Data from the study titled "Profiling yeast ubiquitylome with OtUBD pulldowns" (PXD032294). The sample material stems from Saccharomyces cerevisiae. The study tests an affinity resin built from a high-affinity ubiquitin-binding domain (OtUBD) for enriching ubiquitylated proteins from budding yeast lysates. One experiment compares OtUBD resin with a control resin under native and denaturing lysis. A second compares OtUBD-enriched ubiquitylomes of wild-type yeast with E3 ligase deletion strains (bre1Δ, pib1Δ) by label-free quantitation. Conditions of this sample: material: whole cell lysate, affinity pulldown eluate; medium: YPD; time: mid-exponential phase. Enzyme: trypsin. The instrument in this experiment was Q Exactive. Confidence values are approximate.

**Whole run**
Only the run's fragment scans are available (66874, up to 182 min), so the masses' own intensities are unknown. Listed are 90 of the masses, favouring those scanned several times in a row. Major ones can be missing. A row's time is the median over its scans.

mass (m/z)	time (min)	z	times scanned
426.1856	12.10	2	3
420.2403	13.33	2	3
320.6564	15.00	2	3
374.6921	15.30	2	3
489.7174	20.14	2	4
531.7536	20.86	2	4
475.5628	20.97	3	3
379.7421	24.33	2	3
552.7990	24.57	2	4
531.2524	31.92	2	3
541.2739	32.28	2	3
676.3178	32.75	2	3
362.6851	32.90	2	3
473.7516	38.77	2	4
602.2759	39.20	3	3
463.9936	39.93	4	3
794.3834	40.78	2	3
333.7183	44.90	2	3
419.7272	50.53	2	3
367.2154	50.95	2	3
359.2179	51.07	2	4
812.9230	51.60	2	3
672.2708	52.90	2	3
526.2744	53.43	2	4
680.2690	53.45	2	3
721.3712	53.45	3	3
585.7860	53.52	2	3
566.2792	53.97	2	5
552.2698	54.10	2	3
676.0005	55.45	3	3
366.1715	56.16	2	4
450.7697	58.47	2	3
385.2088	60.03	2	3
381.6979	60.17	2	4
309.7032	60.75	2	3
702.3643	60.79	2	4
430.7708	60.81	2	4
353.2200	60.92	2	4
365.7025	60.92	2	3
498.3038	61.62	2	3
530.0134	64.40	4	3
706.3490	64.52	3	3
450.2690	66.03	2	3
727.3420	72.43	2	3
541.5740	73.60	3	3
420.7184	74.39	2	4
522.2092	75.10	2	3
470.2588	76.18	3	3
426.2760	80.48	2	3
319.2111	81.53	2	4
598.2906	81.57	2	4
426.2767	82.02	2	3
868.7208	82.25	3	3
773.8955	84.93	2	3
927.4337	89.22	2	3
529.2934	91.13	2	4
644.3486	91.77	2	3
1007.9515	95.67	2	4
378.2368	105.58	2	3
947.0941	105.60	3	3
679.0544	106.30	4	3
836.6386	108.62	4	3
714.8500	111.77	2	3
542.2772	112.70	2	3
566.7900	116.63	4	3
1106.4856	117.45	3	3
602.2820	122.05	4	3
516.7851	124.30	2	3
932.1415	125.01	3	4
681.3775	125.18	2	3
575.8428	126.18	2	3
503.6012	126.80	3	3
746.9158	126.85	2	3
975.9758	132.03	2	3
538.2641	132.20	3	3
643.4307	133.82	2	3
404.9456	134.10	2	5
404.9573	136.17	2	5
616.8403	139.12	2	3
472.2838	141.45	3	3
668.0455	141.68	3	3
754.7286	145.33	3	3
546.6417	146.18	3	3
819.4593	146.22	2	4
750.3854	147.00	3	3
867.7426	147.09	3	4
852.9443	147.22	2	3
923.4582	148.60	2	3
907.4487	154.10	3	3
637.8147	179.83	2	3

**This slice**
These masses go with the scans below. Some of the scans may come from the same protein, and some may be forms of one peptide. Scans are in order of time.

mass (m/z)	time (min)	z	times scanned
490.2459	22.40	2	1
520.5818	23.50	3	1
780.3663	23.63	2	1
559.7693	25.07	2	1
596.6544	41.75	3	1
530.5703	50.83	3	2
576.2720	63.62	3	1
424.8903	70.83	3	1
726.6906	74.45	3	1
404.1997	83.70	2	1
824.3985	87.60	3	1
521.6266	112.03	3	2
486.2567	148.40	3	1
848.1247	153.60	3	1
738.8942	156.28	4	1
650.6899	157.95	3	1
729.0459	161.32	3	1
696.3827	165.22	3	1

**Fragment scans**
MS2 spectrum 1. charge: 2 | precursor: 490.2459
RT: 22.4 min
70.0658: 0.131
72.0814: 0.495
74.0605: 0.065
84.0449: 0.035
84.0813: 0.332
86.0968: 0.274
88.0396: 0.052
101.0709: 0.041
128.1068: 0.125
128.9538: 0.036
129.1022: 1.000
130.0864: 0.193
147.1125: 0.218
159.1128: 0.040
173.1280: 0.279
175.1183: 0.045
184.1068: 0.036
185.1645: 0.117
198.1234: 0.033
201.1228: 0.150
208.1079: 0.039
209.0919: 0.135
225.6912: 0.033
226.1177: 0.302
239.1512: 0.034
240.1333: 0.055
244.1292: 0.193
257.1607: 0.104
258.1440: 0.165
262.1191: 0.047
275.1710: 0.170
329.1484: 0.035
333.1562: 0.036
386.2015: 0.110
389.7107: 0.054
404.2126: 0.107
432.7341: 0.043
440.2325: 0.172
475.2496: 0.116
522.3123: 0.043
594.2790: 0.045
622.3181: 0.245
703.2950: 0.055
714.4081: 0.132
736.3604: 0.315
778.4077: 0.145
Fragment ions:
mz,ion
84.0449,imm E-H2O
84.0813,imm K-NH3
88.0396,a1
101.0709,imm Q
129.1022,y1-H2O
130.0864,y1-NH3
147.1125,y1
226.1177,b2-H2O
244.1292,b2
257.1607,y2-H2O
258.1440,y2-NH3
275.1710,y2
333.1562,int NFA
386.2015,y3-H2O
404.2126,y3
432.7341,y7++
475.2496,y4
622.3181,y5
736.3604,y6
Best hit: DKNFAEQK
Conf.: 0.99
Other contenders: nothing close

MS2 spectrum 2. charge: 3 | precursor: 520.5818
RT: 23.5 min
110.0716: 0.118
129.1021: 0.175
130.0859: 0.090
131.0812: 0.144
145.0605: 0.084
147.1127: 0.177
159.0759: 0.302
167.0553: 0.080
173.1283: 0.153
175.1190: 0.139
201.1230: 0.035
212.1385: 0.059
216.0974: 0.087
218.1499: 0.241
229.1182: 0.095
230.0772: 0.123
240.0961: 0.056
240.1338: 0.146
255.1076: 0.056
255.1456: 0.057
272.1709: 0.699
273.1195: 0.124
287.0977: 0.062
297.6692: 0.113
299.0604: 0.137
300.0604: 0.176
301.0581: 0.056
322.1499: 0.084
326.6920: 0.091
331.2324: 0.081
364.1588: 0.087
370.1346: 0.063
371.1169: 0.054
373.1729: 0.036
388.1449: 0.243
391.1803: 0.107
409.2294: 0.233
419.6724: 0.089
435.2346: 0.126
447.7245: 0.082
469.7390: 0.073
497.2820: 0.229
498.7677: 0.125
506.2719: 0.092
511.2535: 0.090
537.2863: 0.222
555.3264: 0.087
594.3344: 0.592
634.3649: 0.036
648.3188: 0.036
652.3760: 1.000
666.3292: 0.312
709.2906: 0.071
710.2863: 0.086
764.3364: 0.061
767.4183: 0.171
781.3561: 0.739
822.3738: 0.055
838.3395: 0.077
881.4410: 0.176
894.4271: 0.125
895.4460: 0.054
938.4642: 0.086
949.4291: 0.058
Fragment ions:
mz,ion
110.0716,imm H
175.1190,y1
216.0974,b2
255.1456,y2-NH3
272.1709,y2
297.6692,y5++
419.6724,b7++
497.2820,y4
594.3344,y5
710.2863,b6
838.3395,b7
Best hit: SQQHNDQQPPQPR
Conf.: 0.99
Other contenders: nothing close

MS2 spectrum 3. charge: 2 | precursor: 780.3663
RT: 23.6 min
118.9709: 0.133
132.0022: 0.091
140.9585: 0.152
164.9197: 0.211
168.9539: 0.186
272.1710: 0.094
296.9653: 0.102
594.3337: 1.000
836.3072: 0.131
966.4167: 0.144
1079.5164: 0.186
Fragment ions:
mz,ion
272.1710,y2
594.3337,y5
966.4167,b8
1079.5164,y9
Best hit: SQQHNDQQPPQPR
Conf.: 0.90
Other contenders: nothing close

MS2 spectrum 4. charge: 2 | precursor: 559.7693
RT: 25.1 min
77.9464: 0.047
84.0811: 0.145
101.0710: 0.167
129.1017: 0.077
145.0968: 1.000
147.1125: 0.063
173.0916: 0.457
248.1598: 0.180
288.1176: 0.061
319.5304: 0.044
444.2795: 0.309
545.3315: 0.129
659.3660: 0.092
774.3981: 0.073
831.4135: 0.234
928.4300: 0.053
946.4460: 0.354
Fragment ions:
mz,ion
84.0811,imm K-NH3
129.1017,y1-H2O
145.0968,a2
147.1125,y1
173.0916,b2
248.1598,y2
288.1176,b3
444.2795,y4
545.3315,y5
659.3660,y6
774.3981,y7
831.4135,y8
928.4300,y9-H2O
946.4460,y9
Best hit: TADGN[+0.9840]NTPVTK
Conf.: 0.85
Other contenders: TADGNN[+0.9840]TPVTK (confidence 0.15)
Positional isomers that this scan does not fully resolve.

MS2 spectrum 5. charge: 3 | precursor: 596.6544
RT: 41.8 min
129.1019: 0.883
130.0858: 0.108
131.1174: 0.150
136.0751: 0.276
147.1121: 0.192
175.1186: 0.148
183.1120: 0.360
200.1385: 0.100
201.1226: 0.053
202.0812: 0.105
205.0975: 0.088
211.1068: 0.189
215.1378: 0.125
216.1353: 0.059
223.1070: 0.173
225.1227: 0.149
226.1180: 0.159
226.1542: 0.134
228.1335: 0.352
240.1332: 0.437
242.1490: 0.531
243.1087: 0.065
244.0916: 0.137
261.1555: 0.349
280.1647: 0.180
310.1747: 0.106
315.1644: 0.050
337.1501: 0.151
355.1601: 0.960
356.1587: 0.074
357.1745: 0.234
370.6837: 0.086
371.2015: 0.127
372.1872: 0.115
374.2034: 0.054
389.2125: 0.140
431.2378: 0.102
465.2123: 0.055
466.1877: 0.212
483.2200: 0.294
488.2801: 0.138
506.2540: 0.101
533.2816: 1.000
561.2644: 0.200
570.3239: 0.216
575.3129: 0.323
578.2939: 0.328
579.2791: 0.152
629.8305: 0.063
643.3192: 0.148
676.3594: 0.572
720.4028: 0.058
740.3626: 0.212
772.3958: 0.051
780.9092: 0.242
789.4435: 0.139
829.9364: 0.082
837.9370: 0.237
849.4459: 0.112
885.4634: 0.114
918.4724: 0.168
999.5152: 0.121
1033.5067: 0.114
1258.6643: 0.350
Fragment ions:
mz,ion
129.1019,y1-H2O
130.0858,y1-NH3
147.1121,y1
200.1385,a2
211.1068,b2-NH3
228.1335,b2
261.1555,y2
315.1644,b3
371.2015,y3-H2O
372.1872,y3-NH3
389.2125,y3
488.2801,y4
575.3129,y5
629.8305,y11++
676.3594,y6
772.3958,y14-NH3++
780.9092,y14++
789.4435,y7
837.9370,y15++
918.4724,y8
999.5152,b9
1033.5067,y9
1258.6643,y11
Best hit: LNSSKPKDELTSVQNK
Conf.: 0.99
Other contenders: nothing close

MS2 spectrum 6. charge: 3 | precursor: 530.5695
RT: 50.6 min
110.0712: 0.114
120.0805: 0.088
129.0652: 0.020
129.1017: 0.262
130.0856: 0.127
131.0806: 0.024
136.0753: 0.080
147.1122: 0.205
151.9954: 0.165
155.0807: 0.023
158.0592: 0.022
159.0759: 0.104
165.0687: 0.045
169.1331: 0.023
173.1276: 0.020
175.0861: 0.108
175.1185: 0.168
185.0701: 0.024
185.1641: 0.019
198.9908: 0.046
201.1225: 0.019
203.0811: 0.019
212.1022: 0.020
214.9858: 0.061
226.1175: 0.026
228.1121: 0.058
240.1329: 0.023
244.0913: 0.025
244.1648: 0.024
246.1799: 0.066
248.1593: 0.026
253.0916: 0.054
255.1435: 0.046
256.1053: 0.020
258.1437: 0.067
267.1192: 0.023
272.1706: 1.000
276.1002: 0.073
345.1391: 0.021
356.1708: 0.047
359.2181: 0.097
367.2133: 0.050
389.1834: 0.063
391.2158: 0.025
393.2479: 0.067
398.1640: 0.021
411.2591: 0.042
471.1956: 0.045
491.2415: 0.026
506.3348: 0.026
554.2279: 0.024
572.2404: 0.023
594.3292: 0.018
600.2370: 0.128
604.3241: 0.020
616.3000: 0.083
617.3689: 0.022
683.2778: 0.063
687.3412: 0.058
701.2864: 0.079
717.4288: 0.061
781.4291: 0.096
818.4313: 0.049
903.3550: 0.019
Fragment ions: none
Best hit: no reliable match

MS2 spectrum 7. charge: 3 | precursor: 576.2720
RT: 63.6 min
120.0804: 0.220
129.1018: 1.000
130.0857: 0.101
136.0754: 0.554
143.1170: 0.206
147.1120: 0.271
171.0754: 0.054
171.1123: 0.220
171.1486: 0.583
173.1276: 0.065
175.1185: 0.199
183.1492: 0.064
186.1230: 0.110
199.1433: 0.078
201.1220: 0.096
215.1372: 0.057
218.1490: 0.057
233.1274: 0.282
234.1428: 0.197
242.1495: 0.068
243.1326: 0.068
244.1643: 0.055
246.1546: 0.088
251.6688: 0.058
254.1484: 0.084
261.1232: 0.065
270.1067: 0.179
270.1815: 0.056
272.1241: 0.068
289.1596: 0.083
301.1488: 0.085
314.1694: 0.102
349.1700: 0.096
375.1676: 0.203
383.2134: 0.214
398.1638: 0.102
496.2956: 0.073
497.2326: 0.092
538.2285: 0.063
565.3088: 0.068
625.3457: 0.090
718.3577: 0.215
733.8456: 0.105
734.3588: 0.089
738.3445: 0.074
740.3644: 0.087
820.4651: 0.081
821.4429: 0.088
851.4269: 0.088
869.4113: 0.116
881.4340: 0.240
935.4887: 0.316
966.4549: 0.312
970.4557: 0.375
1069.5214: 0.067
Fragment ions:
mz,ion
136.0754,imm Y
175.1185,y1
233.1274,a2
246.1546,y2
261.1232,b2
270.1067,int PGD
383.2134,y3
398.1638,int PGDQ
496.2956,y4
497.2326,int PGDQV
625.3457,y5
733.8456,y13++
740.3644,y6
869.4113,y7
970.4557,y8
1069.5214,y9
Best hit: YPPGDQVTEDELHAR
Conf.: 0.99
Other contenders: nothing close

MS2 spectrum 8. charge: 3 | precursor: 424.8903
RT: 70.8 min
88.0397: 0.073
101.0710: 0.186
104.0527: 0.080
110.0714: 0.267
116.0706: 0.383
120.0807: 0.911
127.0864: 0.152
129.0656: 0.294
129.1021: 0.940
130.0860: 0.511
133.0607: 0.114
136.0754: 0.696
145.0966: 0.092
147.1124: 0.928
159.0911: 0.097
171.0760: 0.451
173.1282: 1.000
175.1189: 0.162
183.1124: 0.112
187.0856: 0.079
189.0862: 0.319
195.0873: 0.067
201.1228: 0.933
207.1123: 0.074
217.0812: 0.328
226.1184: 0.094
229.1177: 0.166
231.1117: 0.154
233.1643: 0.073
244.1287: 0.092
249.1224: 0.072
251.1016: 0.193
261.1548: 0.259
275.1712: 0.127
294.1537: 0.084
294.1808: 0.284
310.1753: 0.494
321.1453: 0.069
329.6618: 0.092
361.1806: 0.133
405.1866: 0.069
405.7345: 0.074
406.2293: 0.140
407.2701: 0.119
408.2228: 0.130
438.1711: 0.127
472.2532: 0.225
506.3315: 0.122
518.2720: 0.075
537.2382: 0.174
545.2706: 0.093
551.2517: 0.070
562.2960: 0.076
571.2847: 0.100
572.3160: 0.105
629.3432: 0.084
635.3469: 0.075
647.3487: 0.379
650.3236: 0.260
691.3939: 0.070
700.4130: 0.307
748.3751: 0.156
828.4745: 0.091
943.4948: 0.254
Fragment ions:
mz,ion
88.0397,imm D
101.0710,imm Q
110.0714,imm H
120.0807,imm F
129.1021,y1-H2O
130.0860,y1-NH3
147.1124,y1
189.0862,a2
217.0812,b2
294.1537,int GHV
294.1808,y2
406.2293,y7-NH3++
407.2701,y3
438.1711,int DQGH
472.2532,y8++
506.3315,y4
700.4130,y6
828.4745,y7
943.4948,y8
Best hit: TDIDQGHVIFK
Conf.: 0.99
Other contenders: nothing close

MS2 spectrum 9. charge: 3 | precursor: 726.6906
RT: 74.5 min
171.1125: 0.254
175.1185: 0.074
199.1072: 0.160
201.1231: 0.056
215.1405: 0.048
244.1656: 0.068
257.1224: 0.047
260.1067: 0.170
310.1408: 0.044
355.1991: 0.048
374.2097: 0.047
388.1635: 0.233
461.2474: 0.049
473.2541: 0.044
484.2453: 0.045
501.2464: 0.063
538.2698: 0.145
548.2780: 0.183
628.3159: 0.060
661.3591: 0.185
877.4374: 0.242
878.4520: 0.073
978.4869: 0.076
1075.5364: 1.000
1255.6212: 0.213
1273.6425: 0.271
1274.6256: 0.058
Fragment ions:
mz,ion
171.1125,int PT-CO
175.1185,y1
199.1072,int PT
201.1231,int LS
215.1405,int IT
257.1224,int QQ
260.1067,b2
374.2097,y3
388.1635,b3
461.2474,y4
473.2541,a4
501.2464,b4
538.2698,y10++
548.2780,y5
628.3159,y12-H2O++
661.3591,y6
877.4374,y8
978.4869,y9
1075.5364,y10
1255.6212,y12-H2O
1273.6425,y12
Best hit: MQQITSSQPTPTSELSSAQR selected as M+1
Conf.: 0.99
Other contenders: nothing close

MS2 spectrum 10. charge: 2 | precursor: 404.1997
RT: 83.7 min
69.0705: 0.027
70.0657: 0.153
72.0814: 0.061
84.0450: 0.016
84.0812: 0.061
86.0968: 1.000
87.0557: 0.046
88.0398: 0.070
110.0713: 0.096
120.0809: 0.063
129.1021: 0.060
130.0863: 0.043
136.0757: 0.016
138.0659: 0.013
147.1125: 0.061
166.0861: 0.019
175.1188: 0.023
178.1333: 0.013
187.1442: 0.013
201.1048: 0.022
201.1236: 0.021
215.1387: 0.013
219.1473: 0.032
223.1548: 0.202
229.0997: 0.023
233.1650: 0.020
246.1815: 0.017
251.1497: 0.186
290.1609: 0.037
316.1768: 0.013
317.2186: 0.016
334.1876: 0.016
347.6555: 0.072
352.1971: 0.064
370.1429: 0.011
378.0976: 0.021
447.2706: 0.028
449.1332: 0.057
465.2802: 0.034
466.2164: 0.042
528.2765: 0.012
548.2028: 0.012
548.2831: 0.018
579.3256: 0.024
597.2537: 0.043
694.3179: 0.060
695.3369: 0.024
Fragment ions:
mz,ion
70.0657,imm P
72.0814,imm V
84.0812,imm K-NH3
86.0968,imm L/I
129.1021,y1-H2O
130.0863,y1-NH3
147.1125,y1
201.1048,int PM-CO
229.0997,int PM
246.1815,y2
317.2186,y3
347.6555,y6++
378.0976,int PMC[+45.9877]
449.1332,int PMC[+45.9877]A
466.2164,y4
548.2028,int PMC[+45.9877]AV
597.2537,y5
694.3179,y6
Best hit: IPMC[+45.9877]AVK
Conf.: 0.99
Other contenders: nothing close

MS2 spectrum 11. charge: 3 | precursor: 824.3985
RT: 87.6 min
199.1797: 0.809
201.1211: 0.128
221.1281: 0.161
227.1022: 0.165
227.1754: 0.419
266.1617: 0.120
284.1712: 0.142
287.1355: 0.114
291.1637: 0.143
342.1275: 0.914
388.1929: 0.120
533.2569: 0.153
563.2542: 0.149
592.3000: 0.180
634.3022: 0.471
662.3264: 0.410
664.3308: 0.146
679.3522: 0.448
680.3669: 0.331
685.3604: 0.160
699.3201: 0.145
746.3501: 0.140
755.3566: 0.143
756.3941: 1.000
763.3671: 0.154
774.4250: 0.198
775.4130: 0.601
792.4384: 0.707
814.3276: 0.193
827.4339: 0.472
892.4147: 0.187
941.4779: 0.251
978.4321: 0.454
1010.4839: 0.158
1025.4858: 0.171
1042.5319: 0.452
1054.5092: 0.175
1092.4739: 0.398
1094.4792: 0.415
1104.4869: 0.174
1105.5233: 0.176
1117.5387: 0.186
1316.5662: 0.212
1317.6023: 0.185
Fragment ions:
mz,ion
199.1797,a2
227.1754,b2
266.1617,y2-H2O
284.1712,y2
287.1355,int TNA
685.3604,y6
756.3941,y7
827.4339,y8
941.4779,y9
1025.4858,y10-NH3
1042.5319,y10
1104.4869,b9
1316.5662,b11
Best hit: LIEM[+15.9949]VYDHSPDITNAASSNLHK
Conf.: 0.90
Other contenders: nothing close

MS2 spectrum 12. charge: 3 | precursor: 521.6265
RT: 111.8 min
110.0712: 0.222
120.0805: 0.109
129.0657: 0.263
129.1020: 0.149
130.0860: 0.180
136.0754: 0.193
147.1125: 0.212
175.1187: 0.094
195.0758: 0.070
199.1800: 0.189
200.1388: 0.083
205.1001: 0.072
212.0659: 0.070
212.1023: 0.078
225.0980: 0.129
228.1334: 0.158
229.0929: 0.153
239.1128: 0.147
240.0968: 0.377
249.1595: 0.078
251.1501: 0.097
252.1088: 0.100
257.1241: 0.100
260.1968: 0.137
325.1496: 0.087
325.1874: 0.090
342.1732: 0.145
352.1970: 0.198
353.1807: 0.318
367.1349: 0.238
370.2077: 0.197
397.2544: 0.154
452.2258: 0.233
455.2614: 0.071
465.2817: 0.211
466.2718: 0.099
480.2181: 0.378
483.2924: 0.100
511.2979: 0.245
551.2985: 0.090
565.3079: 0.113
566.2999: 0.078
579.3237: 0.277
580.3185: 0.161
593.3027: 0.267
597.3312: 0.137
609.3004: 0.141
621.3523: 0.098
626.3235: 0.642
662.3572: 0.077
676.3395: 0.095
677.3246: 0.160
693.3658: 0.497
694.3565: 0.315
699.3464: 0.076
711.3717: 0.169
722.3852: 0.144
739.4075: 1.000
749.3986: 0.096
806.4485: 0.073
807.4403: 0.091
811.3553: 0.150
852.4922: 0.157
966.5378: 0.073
Fragment ions: none
Best hit: no peptide assigned

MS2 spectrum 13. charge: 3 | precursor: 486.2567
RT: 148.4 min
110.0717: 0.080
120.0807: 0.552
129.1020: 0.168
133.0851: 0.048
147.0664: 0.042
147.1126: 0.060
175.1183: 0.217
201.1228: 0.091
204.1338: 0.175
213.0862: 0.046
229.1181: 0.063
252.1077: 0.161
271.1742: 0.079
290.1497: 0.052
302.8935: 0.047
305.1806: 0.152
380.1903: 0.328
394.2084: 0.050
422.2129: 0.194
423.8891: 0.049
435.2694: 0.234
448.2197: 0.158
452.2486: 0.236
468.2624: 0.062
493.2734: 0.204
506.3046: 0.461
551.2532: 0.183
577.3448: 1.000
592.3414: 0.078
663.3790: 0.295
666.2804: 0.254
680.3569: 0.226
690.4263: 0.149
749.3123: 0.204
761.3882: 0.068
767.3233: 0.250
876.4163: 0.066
Fragment ions:
mz,ion
110.0717,imm H
120.0807,imm F
175.1183,y1
252.1077,b2
271.1742,y2-NH3
290.1497,int AAF
422.2129,b4
435.2694,y3
506.3046,y4
551.2532,b5
577.3448,y5
666.2804,b6
690.4263,y6
749.3123,b7-H2O
767.3233,b7
Best hit: HNGLEDTLAAFIR
Conf.: 0.99
Other contenders: nothing close

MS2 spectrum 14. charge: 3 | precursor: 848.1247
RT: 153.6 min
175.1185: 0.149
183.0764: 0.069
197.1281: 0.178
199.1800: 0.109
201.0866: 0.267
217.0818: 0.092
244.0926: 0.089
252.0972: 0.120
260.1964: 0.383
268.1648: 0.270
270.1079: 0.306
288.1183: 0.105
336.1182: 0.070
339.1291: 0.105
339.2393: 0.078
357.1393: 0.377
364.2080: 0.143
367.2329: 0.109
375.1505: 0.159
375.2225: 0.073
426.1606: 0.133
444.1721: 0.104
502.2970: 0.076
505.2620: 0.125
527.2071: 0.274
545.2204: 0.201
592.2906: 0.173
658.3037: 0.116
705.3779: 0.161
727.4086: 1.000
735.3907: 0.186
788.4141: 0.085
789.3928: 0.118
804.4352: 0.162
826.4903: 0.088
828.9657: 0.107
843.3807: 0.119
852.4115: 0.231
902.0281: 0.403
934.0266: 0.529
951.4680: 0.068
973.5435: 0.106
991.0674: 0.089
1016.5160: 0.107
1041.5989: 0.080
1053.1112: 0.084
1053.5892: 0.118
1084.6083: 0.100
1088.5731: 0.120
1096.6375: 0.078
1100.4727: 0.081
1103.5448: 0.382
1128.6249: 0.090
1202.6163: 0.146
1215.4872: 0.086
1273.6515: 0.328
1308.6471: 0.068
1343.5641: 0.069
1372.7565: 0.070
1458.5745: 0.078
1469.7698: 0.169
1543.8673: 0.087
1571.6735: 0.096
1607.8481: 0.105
Fragment ions:
mz,ion
183.0764,b2-H2O
201.0866,b2
260.1964,y2
270.1079,b3-H2O
288.1183,b3
357.1393,b4-H2O
375.1505,b4
375.2225,y3
444.1721,b5-H2O
545.2204,b6-H2O
658.3037,b7-H2O
826.4903,y7-NH3
828.9657,y13++
902.0281,y15-CH4SO++
934.0266,y15++
1084.6083,y18++
Best hit: [+42.0106]-ASSSSTLPLHM[+15.9949]YIRPLIIEDLK
Conf.: 0.90
Other contenders: nothing close

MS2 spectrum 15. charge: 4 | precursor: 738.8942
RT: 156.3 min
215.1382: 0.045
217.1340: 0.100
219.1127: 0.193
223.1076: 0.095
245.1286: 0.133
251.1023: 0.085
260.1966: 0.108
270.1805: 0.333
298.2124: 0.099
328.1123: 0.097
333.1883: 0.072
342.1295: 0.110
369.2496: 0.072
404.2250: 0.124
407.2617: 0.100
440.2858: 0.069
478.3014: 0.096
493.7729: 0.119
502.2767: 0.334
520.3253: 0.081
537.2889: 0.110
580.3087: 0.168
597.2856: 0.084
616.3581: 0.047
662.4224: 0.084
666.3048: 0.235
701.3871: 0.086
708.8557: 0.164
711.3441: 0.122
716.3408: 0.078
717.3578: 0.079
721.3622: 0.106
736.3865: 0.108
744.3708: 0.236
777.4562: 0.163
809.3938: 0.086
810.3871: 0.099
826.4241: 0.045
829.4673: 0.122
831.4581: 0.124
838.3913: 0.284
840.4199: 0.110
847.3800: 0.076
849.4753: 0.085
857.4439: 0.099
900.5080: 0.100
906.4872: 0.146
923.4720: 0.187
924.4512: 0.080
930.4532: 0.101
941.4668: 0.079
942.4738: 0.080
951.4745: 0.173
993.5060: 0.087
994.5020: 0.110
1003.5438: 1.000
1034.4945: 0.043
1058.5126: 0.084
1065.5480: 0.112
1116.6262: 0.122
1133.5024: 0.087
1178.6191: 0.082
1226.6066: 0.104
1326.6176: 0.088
Fragment ions:
mz,ion
219.1127,int AF
260.1966,y2
270.1805,b3
342.1295,int PED
407.2617,y3
478.3014,y4
493.7729,b9++
502.2767,y9++
520.3253,b5
537.2889,b10++
597.2856,int PEDALA
662.4224,y6
708.8557,b13++
736.3865,b7
744.3708,b14++
777.4562,y7
831.4581,b8-H2O
849.4753,b8
906.4872,y8
1003.5438,y9
1116.6262,y10
Best hit: GVLLHESIHSVEDAYGKLPEDALAFLK selected as M+1
Conf.: 0.99
Other contenders: nothing close

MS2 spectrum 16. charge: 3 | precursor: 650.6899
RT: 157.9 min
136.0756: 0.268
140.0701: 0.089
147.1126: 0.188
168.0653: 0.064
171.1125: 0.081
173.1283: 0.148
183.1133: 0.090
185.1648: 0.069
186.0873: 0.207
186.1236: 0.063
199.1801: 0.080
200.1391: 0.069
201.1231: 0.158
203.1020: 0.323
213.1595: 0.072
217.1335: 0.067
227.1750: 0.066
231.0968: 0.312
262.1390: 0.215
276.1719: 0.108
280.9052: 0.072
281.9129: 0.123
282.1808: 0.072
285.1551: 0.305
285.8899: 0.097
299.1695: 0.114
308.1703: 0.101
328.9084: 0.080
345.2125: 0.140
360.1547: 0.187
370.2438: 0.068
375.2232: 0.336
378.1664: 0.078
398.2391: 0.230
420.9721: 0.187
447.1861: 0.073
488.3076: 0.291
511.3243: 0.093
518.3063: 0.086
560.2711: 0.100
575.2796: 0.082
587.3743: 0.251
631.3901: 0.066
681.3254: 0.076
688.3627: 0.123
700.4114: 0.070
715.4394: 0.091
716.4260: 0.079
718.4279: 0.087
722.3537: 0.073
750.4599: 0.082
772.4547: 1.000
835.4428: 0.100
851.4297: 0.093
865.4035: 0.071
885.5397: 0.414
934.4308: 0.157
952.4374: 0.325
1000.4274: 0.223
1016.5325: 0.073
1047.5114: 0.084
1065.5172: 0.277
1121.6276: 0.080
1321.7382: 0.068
Fragment ions:
mz,ion
147.1126,y1
171.1125,int IG
173.1283,int SL-CO
183.1133,int SL-H2O
185.1648,int VI-CO
186.0873,int GQ
199.1801,int LI-CO
201.1231,int SL
203.1020,a2
213.1595,int VI
227.1750,int LI
231.0968,b2
262.1390,y2
276.1719,int FK
285.1551,int GQV
299.1695,int IGQ
360.1547,b3-H2O
375.2232,y3
378.1664,b3
398.2391,int IGQV
447.1861,int PFDS
488.3076,y4
560.2711,int PFDSL
587.3743,y5
715.4394,y6
772.4547,y7
865.4035,b7
885.5397,y8
934.4308,b8-H2O
952.4374,b8
1047.5114,b9-H2O
1065.5172,b9
Best hit: TEFKPFDSLIGQVILDK
Conf.: 0.99
Other contenders: nothing close

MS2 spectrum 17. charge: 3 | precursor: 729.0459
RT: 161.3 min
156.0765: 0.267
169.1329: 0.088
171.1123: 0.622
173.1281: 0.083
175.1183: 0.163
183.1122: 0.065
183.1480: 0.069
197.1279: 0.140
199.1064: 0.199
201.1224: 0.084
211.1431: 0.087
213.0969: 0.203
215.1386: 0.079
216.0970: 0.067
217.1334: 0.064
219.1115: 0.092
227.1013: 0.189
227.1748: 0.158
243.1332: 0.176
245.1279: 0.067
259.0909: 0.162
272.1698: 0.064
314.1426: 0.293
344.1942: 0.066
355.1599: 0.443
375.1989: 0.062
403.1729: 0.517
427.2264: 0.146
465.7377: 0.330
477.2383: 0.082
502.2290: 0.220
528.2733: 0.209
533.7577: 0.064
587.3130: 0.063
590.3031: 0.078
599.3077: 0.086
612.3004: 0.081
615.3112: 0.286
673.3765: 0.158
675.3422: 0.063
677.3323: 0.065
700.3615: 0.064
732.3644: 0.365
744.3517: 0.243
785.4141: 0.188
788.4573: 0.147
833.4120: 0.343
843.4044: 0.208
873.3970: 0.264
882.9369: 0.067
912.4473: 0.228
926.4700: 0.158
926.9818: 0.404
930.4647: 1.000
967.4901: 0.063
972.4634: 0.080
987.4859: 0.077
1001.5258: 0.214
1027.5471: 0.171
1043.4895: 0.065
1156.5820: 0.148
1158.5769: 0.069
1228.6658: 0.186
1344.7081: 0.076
Fragment ions:
mz,ion
156.0765,y1
169.1329,int VP-CO
171.1123,b2
183.1480,int LP-CO
197.1279,int VP
199.1064,int PT
211.1431,int LP
213.0969,y2
215.1386,int TI
227.1013,int PE
243.1332,int LE
259.0909,int EE
314.1426,y3
355.1599,int PEQ
427.2264,y4
465.7377,y9++
502.2290,int PEQF
528.2733,y5
615.3112,int PEQFL
675.3422,y6
732.3644,y7
744.3517,int PEQFLE
785.4141,b7
833.4120,y8
912.4473,y9-H2O
930.4647,y9
1027.5471,b9
1156.5820,b10
1158.5769,y11
Best hit: AVLPEQFLEEVPTGFTITGH
Conf.: 0.99
Other contenders: nothing close

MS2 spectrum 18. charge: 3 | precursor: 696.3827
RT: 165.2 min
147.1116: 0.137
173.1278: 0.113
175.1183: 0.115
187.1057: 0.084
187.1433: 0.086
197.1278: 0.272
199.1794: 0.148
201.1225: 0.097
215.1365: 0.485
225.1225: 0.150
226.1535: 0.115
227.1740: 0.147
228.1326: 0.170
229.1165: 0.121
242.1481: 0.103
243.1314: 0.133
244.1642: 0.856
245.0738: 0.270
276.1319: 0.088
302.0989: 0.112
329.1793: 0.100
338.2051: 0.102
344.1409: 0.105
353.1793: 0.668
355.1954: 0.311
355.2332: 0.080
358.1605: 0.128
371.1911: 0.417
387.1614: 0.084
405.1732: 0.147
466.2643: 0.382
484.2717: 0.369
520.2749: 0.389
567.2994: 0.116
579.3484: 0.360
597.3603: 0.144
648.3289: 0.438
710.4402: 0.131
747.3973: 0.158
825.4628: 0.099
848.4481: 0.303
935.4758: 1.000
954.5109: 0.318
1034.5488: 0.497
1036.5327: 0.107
Fragment ions:
mz,ion
147.1116,y1
173.1278,int TV-CO
187.1057,y3++
199.1794,int LL-CO
201.1225,int TV
215.1365,a2
225.1225,b2-H2O
226.1535,y2-H2O
227.1740,int LL
228.1326,int VQ
229.1165,int LD
242.1481,int IQ
243.1314,b2
244.1642,y2
245.0738,int DE
276.1319,int QF
329.1793,int TVQ
344.1409,int DEV
353.1793,b3-H2O
355.1954,y3-H2O
355.2332,int IQL
358.1605,int LDE
371.1911,b3
387.1614,int QFE-H2O
405.1732,int QFE
466.2643,b4-H2O
484.2717,b4
520.2749,y4
567.2994,y10++
579.3484,b5-H2O
597.3603,b5
648.3289,y5
710.4402,b6
747.3973,y6
825.4628,b7
848.4481,y7
935.4758,y8
954.5109,b8
1034.5488,y9
1036.5327,b9-NH3
Best hit: EIQLLLDEVVSTVQFEPK
Conf.: 0.99
Other contenders: nothing close

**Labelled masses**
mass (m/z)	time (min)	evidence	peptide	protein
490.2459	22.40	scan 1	DKNFAEQK	PAA1
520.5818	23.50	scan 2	SQQHNDQQPPQPR	TRM5
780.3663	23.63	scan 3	SQQHNDQQPPQPR	TRM5
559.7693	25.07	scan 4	TADGN[+0.9840]NTPVTK (site uncertain)	TRM5
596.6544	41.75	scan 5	LNSSKPKDELTSVQNK	TRM5
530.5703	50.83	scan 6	unknown	-
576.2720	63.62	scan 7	YPPGDQVTEDELHAR	TRM5
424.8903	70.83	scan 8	TDIDQGHVIFK	SGV1
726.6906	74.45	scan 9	MQQITSSQPTPTSELSSAQR selected as M+1	SYG1
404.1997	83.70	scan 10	IPMC[+45.9877]AVK	TRM5
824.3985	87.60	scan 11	LIEM[+15.9949]VYDHSPDITNAASSNLHK	SGV1
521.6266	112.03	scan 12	unknown	-
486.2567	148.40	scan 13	HNGLEDTLAAFIR	YGR117C
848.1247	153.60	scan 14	[+42.0106]-ASSSSTLPLHM[+15.9949]YIRPLIIEDLK	PAA1
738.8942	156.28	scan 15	GVLLHESIHSVEDAYGKLPEDALAFLK selected as M+1	TRM5
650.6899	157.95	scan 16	TEFKPFDSLIGQVILDK	TRM5
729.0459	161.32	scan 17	AVLPEQFLEEVPTGFTITGH	TRM5
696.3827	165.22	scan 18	EIQLLLDEVVSTVQFEPK	YLR287C

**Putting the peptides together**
- Scans 1 and 14: 2 peptides of Polyamine N-acetyltransferase 1 (PAA1, Q12447). These scans cover residues 2-23 and 169-176 of its 191 residues.
- Scans 2, 3, 4, 5, 7, 10, 15, 16 and 17: 8 peptides of tRNA (guanine(37)-N(1))-methyltransferase (TRM5, P38793). These scans cover residues 46-52, 82-97, 101-138, 164-183, 191-207, 371-383 and 439-453 of its 499 residues.
- Scans 8 and 11: 2 peptides of Serine/threonine-protein kinase BUR1 (SGV1, P23293). These scans cover residues 122-143 and 287-297 of its 657 residues.